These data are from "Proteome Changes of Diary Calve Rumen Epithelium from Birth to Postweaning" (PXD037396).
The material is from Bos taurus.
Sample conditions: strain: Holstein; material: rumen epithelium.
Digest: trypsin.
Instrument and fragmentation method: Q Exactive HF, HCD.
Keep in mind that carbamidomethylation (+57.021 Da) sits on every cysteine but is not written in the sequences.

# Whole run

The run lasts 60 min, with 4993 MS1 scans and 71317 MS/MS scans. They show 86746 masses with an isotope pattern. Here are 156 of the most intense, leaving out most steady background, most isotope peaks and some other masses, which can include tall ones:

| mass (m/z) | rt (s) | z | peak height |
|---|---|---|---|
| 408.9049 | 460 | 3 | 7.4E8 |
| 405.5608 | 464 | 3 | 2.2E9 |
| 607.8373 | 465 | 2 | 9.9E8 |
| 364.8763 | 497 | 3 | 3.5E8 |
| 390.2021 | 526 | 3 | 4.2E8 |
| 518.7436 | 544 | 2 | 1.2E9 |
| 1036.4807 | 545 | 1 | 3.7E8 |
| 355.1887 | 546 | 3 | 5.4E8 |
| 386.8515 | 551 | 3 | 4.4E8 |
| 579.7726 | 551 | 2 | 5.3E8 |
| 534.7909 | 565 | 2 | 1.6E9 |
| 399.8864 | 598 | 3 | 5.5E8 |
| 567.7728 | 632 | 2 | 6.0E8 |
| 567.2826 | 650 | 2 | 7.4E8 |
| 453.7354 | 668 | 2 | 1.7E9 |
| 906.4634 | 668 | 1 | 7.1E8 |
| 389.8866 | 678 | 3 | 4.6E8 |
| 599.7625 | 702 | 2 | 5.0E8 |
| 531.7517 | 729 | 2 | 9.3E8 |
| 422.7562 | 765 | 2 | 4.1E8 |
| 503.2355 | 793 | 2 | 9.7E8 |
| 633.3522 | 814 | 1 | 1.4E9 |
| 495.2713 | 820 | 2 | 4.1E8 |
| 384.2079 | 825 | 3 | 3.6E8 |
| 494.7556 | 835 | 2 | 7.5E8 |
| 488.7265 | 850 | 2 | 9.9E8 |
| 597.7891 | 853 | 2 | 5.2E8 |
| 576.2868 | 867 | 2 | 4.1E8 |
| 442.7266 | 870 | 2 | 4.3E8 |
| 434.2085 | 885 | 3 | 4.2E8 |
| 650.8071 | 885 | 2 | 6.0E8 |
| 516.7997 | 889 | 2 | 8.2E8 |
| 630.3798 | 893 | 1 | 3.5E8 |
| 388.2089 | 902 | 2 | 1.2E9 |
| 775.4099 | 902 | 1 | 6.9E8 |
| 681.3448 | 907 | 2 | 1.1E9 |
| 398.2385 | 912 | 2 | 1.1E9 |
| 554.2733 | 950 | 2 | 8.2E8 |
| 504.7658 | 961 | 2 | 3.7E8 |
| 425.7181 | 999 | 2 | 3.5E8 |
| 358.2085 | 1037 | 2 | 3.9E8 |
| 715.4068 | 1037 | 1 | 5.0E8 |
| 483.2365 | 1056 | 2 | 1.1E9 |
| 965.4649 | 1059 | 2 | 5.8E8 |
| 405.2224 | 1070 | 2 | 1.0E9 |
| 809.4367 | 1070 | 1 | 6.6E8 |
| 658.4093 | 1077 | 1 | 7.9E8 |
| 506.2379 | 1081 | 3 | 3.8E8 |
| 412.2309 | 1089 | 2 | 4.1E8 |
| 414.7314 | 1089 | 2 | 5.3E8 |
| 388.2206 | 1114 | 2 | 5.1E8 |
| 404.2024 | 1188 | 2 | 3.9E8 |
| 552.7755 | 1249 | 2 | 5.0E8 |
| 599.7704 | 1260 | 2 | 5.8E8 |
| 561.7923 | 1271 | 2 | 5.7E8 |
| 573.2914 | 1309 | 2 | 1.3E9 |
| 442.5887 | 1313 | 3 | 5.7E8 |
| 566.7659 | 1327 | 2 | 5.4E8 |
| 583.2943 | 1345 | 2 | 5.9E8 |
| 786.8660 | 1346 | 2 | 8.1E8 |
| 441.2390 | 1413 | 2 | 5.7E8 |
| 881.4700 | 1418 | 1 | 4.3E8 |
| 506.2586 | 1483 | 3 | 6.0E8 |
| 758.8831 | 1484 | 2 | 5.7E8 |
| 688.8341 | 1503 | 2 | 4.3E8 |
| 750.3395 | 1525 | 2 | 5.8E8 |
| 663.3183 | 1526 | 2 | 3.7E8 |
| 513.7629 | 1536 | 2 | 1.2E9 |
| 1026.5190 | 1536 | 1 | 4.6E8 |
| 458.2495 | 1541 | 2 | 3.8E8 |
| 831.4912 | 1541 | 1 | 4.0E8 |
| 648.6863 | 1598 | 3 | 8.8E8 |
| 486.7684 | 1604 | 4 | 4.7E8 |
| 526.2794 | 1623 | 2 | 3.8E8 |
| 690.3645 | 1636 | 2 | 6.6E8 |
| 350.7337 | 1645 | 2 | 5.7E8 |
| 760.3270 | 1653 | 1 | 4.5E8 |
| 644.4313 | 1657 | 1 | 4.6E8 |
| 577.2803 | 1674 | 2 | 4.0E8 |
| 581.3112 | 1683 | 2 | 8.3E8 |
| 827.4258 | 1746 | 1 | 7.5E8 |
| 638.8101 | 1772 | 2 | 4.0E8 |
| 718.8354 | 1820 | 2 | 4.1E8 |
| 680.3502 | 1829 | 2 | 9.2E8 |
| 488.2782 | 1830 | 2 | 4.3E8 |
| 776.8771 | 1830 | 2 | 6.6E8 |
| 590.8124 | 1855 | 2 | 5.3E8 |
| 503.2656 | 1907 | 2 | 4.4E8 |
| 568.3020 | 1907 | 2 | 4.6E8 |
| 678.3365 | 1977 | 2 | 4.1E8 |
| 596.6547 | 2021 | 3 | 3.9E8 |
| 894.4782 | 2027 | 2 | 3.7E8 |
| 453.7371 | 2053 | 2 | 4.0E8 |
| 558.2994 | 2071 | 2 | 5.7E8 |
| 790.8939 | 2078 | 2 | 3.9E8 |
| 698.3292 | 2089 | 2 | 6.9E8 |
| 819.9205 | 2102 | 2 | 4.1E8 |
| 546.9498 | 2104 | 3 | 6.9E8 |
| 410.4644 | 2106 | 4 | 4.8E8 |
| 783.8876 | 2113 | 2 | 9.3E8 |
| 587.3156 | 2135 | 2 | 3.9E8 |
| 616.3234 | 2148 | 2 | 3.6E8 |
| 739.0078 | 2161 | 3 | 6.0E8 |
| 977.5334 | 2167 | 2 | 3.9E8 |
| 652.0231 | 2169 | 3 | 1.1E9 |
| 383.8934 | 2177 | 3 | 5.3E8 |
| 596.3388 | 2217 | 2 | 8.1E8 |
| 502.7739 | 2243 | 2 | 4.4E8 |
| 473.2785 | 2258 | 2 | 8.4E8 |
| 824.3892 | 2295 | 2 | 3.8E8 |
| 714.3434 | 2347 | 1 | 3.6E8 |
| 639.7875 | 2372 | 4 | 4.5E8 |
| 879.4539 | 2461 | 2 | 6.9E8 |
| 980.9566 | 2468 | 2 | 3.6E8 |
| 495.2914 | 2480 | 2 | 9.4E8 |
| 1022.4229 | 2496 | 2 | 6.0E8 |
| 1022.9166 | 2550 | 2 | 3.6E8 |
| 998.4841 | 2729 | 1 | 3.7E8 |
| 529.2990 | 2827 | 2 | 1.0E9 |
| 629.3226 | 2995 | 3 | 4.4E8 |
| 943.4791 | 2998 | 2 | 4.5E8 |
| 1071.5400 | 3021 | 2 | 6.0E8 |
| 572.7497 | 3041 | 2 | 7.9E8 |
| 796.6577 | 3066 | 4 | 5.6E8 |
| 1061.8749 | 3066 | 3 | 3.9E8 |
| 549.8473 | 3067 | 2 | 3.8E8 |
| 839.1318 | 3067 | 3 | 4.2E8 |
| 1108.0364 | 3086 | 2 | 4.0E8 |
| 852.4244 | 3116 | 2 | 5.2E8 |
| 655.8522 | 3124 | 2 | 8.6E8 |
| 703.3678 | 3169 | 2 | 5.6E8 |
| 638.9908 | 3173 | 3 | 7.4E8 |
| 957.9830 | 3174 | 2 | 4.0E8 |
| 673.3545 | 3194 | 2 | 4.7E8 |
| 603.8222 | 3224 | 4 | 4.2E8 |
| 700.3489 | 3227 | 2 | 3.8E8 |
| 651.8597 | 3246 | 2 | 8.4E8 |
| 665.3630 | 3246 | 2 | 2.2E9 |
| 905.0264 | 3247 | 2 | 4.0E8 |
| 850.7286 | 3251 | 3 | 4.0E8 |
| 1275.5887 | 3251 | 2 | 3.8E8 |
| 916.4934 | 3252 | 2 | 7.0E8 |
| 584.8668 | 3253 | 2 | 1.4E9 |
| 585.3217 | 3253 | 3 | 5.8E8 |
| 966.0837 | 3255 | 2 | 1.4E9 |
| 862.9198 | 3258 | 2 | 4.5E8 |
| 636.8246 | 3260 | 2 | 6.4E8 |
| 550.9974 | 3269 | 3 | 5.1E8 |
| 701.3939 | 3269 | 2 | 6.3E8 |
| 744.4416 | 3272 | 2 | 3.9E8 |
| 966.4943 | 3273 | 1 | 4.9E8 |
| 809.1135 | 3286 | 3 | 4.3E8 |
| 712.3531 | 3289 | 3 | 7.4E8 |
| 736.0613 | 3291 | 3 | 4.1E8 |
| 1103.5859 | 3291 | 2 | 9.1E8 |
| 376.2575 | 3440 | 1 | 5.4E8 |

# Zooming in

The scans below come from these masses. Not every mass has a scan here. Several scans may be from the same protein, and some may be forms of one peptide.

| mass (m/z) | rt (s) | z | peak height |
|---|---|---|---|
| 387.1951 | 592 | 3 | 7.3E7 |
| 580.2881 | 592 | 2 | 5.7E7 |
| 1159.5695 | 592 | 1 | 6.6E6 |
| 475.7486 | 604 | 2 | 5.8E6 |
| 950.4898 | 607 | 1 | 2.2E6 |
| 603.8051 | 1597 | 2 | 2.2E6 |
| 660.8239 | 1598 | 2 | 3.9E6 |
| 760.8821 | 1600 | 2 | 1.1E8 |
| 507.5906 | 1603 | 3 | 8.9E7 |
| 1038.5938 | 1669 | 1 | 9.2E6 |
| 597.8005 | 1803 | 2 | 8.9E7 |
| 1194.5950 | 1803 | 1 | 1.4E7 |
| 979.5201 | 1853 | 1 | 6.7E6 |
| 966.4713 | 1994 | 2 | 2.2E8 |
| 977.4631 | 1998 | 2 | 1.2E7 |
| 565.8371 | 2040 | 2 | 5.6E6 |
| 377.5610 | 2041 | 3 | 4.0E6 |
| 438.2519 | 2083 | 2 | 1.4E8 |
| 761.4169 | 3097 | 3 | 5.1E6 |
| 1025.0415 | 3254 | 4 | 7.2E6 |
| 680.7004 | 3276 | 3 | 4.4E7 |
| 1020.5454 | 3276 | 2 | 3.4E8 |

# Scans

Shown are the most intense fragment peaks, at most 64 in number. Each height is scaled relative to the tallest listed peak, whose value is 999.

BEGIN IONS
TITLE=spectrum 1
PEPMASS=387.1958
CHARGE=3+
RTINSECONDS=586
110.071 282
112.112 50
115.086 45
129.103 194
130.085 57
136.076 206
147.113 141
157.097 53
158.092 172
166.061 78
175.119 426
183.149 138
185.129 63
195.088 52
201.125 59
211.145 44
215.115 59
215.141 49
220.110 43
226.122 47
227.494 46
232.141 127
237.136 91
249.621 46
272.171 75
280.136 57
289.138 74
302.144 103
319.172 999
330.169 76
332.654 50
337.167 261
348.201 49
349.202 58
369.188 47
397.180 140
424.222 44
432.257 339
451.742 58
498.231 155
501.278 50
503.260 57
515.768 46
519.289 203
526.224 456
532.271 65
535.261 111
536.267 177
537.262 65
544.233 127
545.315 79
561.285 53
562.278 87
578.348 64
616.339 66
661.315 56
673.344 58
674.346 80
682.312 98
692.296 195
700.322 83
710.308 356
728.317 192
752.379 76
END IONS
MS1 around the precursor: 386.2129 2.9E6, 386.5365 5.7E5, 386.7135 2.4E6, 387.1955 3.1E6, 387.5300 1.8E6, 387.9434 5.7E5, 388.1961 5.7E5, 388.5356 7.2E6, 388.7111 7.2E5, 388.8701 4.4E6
Ions assigned:
mz,ion
319.172,y3
526.224,b4-H2O
175.119,y1
710.308,b6-H2O
432.257,y4
519.289,y5
728.317,b6
158.092,y1-NH3
397.180,b3-H2O
232.141,y2
544.233,b4
302.144,y3-NH3
700.322,a6
616.339,y6
201.125,int SI
215.115,y2-NH3
501.278,y5-H2O
515.768,y9++
Leading candidate: EEREPSISGR
Confidence: 0.99
From: Protein-glutamine gamma-glutamyltransferase E (TGM3, A6QP57)

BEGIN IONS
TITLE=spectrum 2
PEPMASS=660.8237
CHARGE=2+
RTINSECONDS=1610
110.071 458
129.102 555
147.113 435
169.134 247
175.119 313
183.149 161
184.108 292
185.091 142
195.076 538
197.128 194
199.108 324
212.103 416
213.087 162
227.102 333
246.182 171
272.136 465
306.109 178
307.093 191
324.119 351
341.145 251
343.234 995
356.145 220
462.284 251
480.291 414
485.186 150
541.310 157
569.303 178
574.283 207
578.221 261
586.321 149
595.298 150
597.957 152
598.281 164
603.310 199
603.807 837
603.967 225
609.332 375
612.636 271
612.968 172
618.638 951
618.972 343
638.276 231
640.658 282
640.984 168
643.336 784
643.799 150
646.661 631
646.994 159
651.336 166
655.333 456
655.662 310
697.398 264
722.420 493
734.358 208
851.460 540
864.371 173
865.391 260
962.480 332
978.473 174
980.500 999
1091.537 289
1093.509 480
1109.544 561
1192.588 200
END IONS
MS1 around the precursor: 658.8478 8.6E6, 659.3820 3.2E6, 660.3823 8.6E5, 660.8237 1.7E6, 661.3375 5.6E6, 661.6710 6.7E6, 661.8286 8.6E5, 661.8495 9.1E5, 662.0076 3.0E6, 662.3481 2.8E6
Ions assigned:
mz,ion
980.500,y8
343.234,y3
603.807,y10++
1109.544,y9
129.102,y1-H2O
851.460,y7
195.076,b2-NH3
722.420,y6
110.071,imm. H
147.113,y1
212.103,b2
480.291,y4
609.332,y5
324.119,b3-NH3
227.102,int PE
199.108,int PE-CO
184.108,a2
1091.537,y9-H2O
341.145,b3
462.284,y4-H2O
169.134,int PV-CO
356.145,int PEE
197.128,int PV
246.182,y2
485.186,int PEEE
Leading candidate: NPEEEIEHPVK
Confidence: 0.99
From: Protein-glutamine gamma-glutamyltransferase E (TGM3, A6QP57)

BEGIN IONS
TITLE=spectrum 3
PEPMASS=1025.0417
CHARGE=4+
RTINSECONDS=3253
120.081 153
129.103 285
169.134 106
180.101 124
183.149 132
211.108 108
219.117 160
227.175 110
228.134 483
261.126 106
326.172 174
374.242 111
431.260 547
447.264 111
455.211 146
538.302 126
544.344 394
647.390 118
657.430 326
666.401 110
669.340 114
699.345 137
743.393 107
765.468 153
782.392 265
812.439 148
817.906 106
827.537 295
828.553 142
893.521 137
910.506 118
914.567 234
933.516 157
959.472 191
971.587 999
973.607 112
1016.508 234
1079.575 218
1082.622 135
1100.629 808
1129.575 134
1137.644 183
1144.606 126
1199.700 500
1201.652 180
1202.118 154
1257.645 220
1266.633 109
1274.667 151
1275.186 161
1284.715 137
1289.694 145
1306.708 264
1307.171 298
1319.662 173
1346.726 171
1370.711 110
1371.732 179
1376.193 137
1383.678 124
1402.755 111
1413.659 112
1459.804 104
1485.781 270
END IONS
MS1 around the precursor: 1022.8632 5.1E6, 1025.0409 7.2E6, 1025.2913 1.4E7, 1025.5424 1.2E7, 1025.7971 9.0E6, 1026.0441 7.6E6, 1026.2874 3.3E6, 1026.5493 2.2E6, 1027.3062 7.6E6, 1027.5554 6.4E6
Ions assigned:
mz,ion
971.587,y10
1100.629,y11
431.260,y4
1199.700,y12
228.134,b2
544.344,y5
657.430,y6
827.537,y8
129.103,y1-H2O
1485.781,b13
1306.708,y24++
914.567,y9
1079.575,y20++
1137.644,b10
1371.732,b12
326.172,int PLD
1319.662,b23++
1346.726,y13
120.081,imm. F
765.468,b7
455.211,int PLDE
1284.715,b11
1376.193,b24++
893.521,b8
699.345,int PVKDCV
1082.622,y11-H2O
1144.606,y31+++
538.302,int PVNVQ
669.340,int PVNVQM
374.242,y3
447.264,b8++
227.175,int LL
666.401,b6
211.108,b2-NH3
743.393,b13++
261.126,int LM(ox)
1459.804,y14
Leading candidate: VQKPVNVQMLFSNPLDEPVKDCVLM(ox)VEGSGLLLGNLK
Confidence: 0.99
From: Protein-glutamine gamma-glutamyltransferase E (TGM3, A6QP57)

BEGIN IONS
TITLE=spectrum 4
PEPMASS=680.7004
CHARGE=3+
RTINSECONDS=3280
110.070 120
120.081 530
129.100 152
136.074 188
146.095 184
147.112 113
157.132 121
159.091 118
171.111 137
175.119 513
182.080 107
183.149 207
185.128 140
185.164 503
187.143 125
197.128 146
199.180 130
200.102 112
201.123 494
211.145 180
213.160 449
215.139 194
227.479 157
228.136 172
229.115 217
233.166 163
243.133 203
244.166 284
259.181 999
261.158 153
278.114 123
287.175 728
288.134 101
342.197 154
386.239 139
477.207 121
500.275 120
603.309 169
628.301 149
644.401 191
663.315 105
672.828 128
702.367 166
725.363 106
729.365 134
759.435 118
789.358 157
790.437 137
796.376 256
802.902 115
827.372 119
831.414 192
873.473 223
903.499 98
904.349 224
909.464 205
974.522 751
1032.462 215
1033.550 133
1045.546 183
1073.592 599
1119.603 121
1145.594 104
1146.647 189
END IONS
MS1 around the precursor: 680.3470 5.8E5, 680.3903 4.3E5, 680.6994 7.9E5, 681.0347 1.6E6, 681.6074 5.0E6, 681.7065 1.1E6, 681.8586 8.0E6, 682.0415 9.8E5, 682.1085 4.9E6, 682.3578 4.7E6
Ions assigned:
mz,ion
175.119,y1
201.123,a2
229.115,b2
831.414,y7
1045.546,y9
603.309,y5
702.367,y6
342.197,b3
Leading candidate: DIILDNPTLTLEVLDEAR
Confidence: 0.90
From: Protein-glutamine gamma-glutamyltransferase E (TGM3, A6QP57)

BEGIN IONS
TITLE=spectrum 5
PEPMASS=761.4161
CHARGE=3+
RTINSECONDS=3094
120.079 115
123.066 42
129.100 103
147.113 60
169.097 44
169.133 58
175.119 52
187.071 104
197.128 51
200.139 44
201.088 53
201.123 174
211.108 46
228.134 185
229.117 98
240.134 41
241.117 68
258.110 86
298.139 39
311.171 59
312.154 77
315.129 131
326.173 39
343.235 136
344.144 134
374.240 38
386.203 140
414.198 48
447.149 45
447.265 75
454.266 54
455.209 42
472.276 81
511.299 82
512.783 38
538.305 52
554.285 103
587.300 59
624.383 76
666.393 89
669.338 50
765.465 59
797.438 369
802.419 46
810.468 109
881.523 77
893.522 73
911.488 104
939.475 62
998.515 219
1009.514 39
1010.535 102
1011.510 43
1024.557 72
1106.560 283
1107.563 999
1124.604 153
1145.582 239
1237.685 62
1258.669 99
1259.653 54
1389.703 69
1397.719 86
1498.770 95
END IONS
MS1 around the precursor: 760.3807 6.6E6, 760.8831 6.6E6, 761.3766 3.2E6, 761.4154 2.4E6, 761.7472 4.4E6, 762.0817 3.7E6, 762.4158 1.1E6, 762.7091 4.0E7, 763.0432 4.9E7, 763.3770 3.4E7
Against scan 3, this peptide measures about 1814.91 Da lighter. Recurring here: that scan's b2, b6, b7, b8 and b8++.
Ions assigned:
mz,ion
797.438,y7
1145.582,y10
998.515,y9
228.134,b2
343.235,y3
120.079,imm. F
911.488,y8
1258.669,y11
666.393,b6
472.276,y4
447.265,b8++
893.522,b8
1024.557,b9
1389.703,y12
147.113,y1
587.300,y5
765.465,b7
311.171,int PVN
454.266,y4-H2O
669.338,int PVNVQM
211.108,b2-NH3
200.139,a2
326.173,int PLD
512.783,b9++
Leading candidate: VQKPVNVQMLFSNPLDEPVK
Confidence: 0.99
From: Protein-glutamine gamma-glutamyltransferase E (TGM3, A6QP57)

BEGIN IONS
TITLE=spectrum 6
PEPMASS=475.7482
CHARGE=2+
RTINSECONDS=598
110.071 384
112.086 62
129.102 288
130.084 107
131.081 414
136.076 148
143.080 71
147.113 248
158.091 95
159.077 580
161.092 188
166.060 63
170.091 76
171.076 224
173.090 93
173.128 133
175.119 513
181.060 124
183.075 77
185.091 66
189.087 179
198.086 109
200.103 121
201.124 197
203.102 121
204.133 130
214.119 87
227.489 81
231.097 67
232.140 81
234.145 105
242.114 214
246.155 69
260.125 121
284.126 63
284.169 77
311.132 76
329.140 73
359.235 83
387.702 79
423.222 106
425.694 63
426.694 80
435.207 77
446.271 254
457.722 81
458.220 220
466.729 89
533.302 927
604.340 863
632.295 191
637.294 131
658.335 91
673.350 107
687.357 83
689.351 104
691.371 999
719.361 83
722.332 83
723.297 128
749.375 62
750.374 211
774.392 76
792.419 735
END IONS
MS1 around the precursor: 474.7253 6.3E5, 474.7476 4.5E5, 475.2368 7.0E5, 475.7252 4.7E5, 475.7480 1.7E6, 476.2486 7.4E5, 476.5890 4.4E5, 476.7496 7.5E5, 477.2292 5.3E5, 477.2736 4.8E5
Ions assigned:
mz,ion
691.371,y7
533.302,y5
604.340,y6
792.419,y8
159.077,b2
175.119,y1
131.081,a2
446.271,y4
171.076,int TS-H2O
242.114,b3-H2O
201.124,int SL
161.092,int TS-CO
189.087,int TS
173.128,int SL-CO
260.125,b3
158.091,y1-NH3
173.090,int AT
359.235,y3
246.155,y2
112.086,imm. R-NH3
Leading candidate: SATSASSLAR
Confidence: 0.99
From: Protein-glutamine gamma-glutamyltransferase E (TGM3, A6QP57)

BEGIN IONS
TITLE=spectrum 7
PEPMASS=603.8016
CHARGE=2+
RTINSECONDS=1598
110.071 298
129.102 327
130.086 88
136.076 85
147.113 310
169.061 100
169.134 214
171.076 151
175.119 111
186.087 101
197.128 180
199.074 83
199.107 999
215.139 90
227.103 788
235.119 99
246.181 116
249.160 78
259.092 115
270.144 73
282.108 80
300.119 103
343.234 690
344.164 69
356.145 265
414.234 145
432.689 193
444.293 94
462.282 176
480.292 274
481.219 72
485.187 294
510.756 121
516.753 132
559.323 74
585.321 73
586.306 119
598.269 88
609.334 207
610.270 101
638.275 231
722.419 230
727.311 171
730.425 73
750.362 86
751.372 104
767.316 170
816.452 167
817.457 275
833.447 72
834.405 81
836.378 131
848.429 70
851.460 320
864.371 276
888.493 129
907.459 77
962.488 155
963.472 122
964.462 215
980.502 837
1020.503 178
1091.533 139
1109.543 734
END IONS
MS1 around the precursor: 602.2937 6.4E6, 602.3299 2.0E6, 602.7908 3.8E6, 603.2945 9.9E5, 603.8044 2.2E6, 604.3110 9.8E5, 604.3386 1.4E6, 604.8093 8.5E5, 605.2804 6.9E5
Compared with scan 2, the neutral mass is about 114.04 Da lighter. The two peak together, so the shorter may have broken off the longer in the ion source. Recurring here: that scan's y2, y3, y4, y5, y6, y7, y8 and y9. Moved by the same mass: scan 2's b3 to 227.103 (b2 here).
Ions assigned:
mz,ion
199.107,a2
980.502,y8
227.103,b2
1109.543,y9
343.234,y3
129.102,y1-H2O
851.460,y7
147.113,y1
110.071,imm. H
485.187,b4
864.371,b7
480.292,y4
356.145,b3
722.419,y6
169.134,int PV-CO
609.334,y5
432.689,b7++
197.128,int PV
462.282,y4-H2O
727.311,b6
962.488,y8-H2O
1091.533,y9-H2O
836.378,a7
963.472,y8-NH3
246.181,y2
259.092,int EE
235.119,int HP
130.086,y1-NH3
598.269,b5
481.219,b8++
833.447,y7-H2O
Leading candidate: PEEEIEHPVK
Confidence: 0.99
From: Protein-glutamine gamma-glutamyltransferase E (TGM3, A6QP57)

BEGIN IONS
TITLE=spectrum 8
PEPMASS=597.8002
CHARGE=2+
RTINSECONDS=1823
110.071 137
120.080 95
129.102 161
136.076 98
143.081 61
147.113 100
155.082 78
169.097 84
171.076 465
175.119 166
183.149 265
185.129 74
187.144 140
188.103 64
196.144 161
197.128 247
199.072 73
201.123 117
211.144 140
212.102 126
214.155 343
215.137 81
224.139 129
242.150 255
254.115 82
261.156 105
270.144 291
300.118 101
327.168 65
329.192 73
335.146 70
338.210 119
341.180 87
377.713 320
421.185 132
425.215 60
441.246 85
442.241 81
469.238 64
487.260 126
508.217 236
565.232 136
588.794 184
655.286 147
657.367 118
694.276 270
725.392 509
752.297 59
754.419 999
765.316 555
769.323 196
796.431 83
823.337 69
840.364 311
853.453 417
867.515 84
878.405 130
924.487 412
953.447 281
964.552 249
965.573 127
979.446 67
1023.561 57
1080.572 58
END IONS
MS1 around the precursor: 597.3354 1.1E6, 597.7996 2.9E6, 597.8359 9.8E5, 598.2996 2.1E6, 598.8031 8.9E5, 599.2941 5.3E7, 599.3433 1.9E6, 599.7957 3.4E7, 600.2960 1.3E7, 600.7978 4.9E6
Ions assigned:
mz,ion
214.155,a2
840.364,y7
953.447,y8
242.150,b2
508.217,y4
769.323,y6
588.794,parent-H2O++
129.102,y1-H2O
655.286,y5
421.185,y3
224.139,b2-H2O
338.210,b3-NH3
261.156,y2
147.113,y1
120.080,imm. F
823.337,y7-NH3
752.297,y6-NH3
Leading candidate: QLLANFSCNK
Confidence: 0.99
From: Protein-glutamine gamma-glutamyltransferase E (TGM3, A6QP57)
Probably co-isolated: ASAPLPGLSAPGR, charge 2, m/z 597.34; its peaks: y1 175.119, b4 327.168, y3 329.192, y5 487.260, y7 657.367, y8 754.419, y10 964.552

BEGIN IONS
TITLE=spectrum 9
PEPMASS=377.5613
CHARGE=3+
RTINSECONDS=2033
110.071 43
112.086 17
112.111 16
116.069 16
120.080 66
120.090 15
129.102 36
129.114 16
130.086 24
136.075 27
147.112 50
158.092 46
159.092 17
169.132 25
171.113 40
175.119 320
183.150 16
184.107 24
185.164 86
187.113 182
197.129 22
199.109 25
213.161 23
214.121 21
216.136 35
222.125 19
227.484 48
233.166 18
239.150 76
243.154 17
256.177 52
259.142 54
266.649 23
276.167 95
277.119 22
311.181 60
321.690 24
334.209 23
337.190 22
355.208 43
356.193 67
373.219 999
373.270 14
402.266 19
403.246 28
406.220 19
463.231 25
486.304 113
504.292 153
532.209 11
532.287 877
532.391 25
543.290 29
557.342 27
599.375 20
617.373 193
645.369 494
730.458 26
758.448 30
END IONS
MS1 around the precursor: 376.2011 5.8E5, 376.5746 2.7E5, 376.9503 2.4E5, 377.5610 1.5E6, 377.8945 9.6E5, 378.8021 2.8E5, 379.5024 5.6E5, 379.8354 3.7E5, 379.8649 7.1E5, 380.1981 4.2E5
Ions assigned:
mz,ion
373.219,y3
532.287,b4
645.369,b5
175.119,y1
617.373,a5
187.113,y3++
504.292,a4
486.304,y4
276.167,y2
239.150,b2-NH3
356.193,y3-NH3
120.080,b2-NH3++
259.142,y2-NH3
256.177,b2
158.092,y1-NH3
355.208,y3-H2O
171.113,int PT-CO
758.448,b6
403.246,b3
730.458,a6
199.109,int PT
266.649,b4++
277.119,int FE
112.086,imm. R-NH3
129.114,imm. R
Leading candidate: VRFEILPTR
Confidence: 0.99
From: Protein-glutamine gamma-glutamyltransferase E (TGM3, A6QP57)

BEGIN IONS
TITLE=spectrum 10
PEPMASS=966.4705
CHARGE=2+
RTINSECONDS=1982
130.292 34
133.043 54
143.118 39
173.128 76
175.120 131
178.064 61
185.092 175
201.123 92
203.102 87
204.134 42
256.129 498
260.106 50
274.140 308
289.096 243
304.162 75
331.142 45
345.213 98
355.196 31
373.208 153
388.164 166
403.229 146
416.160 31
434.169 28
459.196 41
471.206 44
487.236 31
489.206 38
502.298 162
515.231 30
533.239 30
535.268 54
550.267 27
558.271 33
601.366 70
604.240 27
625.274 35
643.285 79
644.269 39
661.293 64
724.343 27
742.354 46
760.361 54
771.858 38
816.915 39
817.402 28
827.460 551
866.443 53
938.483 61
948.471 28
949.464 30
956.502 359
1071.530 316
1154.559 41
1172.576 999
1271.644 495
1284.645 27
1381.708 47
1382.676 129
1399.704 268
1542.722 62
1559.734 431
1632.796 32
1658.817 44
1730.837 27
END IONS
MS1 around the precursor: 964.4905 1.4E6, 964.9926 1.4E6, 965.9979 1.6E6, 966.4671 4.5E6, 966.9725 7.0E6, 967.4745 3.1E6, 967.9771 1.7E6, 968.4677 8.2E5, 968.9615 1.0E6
Ions assigned:
mz,ion
1172.576,y10
827.460,y7
256.129,b3-H2O
1271.644,y11
1559.734,y13
956.502,y8
1071.530,y9
274.140,b3
1399.704,y12
289.096,int CQ
185.092,b2-H2O
388.164,int VCQ
502.298,y4
373.208,b4
403.229,y3
175.120,y1
1382.676,y12-NH3
345.213,a4
201.123,int VT
203.102,b2
643.285,b6-H2O
173.128,int VT-CO
304.162,y2
601.366,y5
661.293,b6
1542.722,y13-NH3
133.043,imm. C(cam)
760.361,b7
260.106,int VC
742.354,b7-H2O
331.142,int AVC
1658.817,y14
1154.559,y10-H2O
644.269,b6-NH3
771.858,y13-NH3++
487.236,int VCQV
355.196,b4-H2O
515.231,b5-H2O
533.239,b5
Leading candidate: TTAVCQVTDEPEVVVER
Confidence: 0.99
From: Protein-glutamine gamma-glutamyltransferase E (TGM3, A6QP57)

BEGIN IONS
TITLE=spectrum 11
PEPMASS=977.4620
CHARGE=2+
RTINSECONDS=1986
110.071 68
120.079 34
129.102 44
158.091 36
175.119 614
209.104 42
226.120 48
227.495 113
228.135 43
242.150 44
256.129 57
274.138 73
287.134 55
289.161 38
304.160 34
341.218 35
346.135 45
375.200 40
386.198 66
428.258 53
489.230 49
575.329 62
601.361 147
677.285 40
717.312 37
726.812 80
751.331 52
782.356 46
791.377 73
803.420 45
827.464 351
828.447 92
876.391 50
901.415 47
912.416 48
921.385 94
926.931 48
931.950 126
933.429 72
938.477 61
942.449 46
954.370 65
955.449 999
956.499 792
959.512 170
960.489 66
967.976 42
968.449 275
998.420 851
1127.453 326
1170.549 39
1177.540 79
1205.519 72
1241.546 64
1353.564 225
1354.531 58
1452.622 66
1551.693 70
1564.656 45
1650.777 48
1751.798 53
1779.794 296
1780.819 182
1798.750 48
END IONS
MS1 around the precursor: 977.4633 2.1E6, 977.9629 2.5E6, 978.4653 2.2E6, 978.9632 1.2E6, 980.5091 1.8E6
Against scan 10, this peptide measures about 21.98 Da heavier. The peaks in common include scan 10's b3, y1, y2, y5, y7 and y8.
Ions assigned:
mz,ion
998.420,b9
956.499,y8
175.119,y1
827.464,y7
1127.453,b10
1779.794,b16
968.449,parent-H2O++
1353.564,b12
601.361,y5
1177.540,y10-NH3
274.138,b3
791.377,y13++
1551.693,b14
386.198,y3-NH3
1452.622,b13
938.477,y8-H2O
256.129,b3-H2O
287.134,y2-NH3
1751.798,y15
926.931,y16++
1650.777,b15
782.356,y13-H2O++
1564.656,y13-NH3
228.135,int QV
158.091,y1-NH3
304.160,y2
Leading candidate: TTAVCQVTDEPEVVVER + a sodium ion in place of a proton (+21.982 Da) (site open)
Confidence: 0.90
From: Protein-glutamine gamma-glutamyltransferase E (TGM3, A6QP57)

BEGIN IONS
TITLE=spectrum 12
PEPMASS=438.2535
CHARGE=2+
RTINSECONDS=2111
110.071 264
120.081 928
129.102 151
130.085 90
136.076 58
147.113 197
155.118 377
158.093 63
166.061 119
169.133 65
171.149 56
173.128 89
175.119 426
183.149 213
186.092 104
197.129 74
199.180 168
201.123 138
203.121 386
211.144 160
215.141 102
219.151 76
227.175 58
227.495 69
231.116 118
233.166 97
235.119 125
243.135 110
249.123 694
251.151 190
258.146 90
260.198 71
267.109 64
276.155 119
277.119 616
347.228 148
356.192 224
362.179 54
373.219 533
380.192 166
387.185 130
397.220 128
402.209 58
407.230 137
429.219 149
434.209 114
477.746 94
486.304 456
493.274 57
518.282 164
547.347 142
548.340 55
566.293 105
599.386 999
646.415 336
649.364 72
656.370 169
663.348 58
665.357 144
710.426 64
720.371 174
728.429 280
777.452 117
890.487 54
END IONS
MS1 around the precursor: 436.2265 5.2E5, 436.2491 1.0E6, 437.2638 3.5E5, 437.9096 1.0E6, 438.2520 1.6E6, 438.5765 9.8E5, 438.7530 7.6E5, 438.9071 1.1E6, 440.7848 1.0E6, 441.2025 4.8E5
Compared with scan 9, the neutral mass is about 255.17 Da lighter. Recurring here: that scan's y1, y3 and y4. Moved by the same mass: that scan's b4 to 277.119 (b2 here).
Ions assigned:
mz,ion
599.386,y5
120.081,imm. F
249.123,a2
277.119,b2
373.219,y3
486.304,y4
175.119,y1
728.429,y6
356.192,y3-NH3
183.149,int LP-CO
199.180,int IL-CO
211.144,int LP
243.135,int EI
710.426,y6-H2O
158.093,y1-NH3
227.175,int IL
Leading candidate: FEILPTR
Confidence: 0.98
From: Protein-glutamine gamma-glutamyltransferase E (TGM3, A6QP57)

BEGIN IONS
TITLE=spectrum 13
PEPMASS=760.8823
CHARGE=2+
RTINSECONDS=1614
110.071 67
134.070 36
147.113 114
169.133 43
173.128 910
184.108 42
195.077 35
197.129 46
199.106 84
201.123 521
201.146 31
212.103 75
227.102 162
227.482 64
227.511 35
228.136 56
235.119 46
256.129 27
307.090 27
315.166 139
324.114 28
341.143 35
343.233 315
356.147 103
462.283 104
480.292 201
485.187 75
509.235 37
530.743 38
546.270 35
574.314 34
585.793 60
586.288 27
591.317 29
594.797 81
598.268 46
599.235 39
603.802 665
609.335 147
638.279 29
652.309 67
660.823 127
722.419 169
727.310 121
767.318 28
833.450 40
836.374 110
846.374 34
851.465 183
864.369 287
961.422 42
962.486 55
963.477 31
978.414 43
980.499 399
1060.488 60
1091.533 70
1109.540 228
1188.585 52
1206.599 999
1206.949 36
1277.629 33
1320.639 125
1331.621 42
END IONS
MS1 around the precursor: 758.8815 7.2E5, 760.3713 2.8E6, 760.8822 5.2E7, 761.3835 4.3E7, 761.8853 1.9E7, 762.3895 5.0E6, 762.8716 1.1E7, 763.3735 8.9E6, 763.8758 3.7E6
Compared with scan 2, the neutral mass is about 200.12 Da heavier. Recurring here: that scan's y3, y4, y5, y6, y7, y8, y9 and y10++.
Ions assigned:
mz,ion
1206.599,y10
173.128,a2
603.802,y10++
201.123,b2
980.499,y8
343.233,y3
1109.540,y9
480.292,y4
851.465,y7
722.419,y6
227.102,int PE
609.335,y5
315.166,b3
660.823,y11++
1320.639,y11
727.310,int PEEEIE
147.113,y1
462.283,y4-H2O
356.147,int PEE
199.106,int PE-CO
594.797,y10-H2O++
485.187,int PEEE
212.103,int NP
1091.533,y9-H2O
652.309,y11-NH3++
110.071,imm. H
228.136,int LN
962.486,y8-H2O
1188.585,y10-H2O
235.119,int HP
197.129,int PV
598.268,int PEEEI
169.133,int PV-CO
184.108,int NP-CO
833.450,y7-H2O
509.235,int EIEH
341.143,int NPE
546.270,y9-H2O++
963.477,y8-NH3
Leading candidate: SLNPEEEIEHPVK
Confidence: 0.99
From: Protein-glutamine gamma-glutamyltransferase E (TGM3, A6QP57)

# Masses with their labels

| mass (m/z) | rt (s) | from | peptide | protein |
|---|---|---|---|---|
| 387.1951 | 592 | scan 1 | EEREPSISGR | TGM3 |
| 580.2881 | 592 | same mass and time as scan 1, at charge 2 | EEREPSISGR | TGM3 |
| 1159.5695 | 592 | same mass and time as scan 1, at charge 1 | EEREPSISGR | TGM3 |
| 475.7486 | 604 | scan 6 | SATSASSLAR | TGM3 |
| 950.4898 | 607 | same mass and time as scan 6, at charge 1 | SATSASSLAR | TGM3 |
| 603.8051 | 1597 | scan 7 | PEEEIEHPVK | TGM3 |
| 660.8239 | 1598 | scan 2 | NPEEEIEHPVK | TGM3 |
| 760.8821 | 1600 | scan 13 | SLNPEEEIEHPVK | TGM3 |
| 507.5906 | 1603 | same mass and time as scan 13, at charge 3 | SLNPEEEIEHPVK | TGM3 |
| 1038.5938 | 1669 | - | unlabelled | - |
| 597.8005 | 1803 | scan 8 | QLLANFSCNK | TGM3 |
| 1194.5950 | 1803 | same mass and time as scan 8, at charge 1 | QLLANFSCNK | TGM3 |
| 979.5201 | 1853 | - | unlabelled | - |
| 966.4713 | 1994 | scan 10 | TTAVCQVTDEPEVVVER | TGM3 |
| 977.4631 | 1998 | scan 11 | TTAVCQVTDEPEVVVER and a sodium ion in place of a proton (+21.982 Da), position not fixed by the fragments | TGM3 |
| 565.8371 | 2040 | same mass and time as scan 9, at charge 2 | VRFEILPTR | TGM3 |
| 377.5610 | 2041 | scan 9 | VRFEILPTR | TGM3 |
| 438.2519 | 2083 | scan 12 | FEILPTR | TGM3 |
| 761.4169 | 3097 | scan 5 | VQKPVNVQMLFSNPLDEPVK | TGM3 |
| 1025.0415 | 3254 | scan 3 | VQKPVNVQMLFSNPLDEPVKDCVLM(ox)VEGSGLLLGNLK | TGM3 |
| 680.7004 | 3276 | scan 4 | DIILDNPTLTLEVLDEAR | TGM3 |
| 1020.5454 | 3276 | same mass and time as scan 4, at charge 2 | DIILDNPTLTLEVLDEAR | TGM3 |

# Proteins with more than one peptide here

- Scans 1, 2, 3, 4, 5, 6, 7, 8, 9, 10, 11, 12 and 13: 12 peptides of Protein-glutamine gamma-glutamyltransferase E (TGM3, A6QP57). These scans cover residues 465-484, 540-552, 570-641, 655-663 and 668-677 of its 691 residues.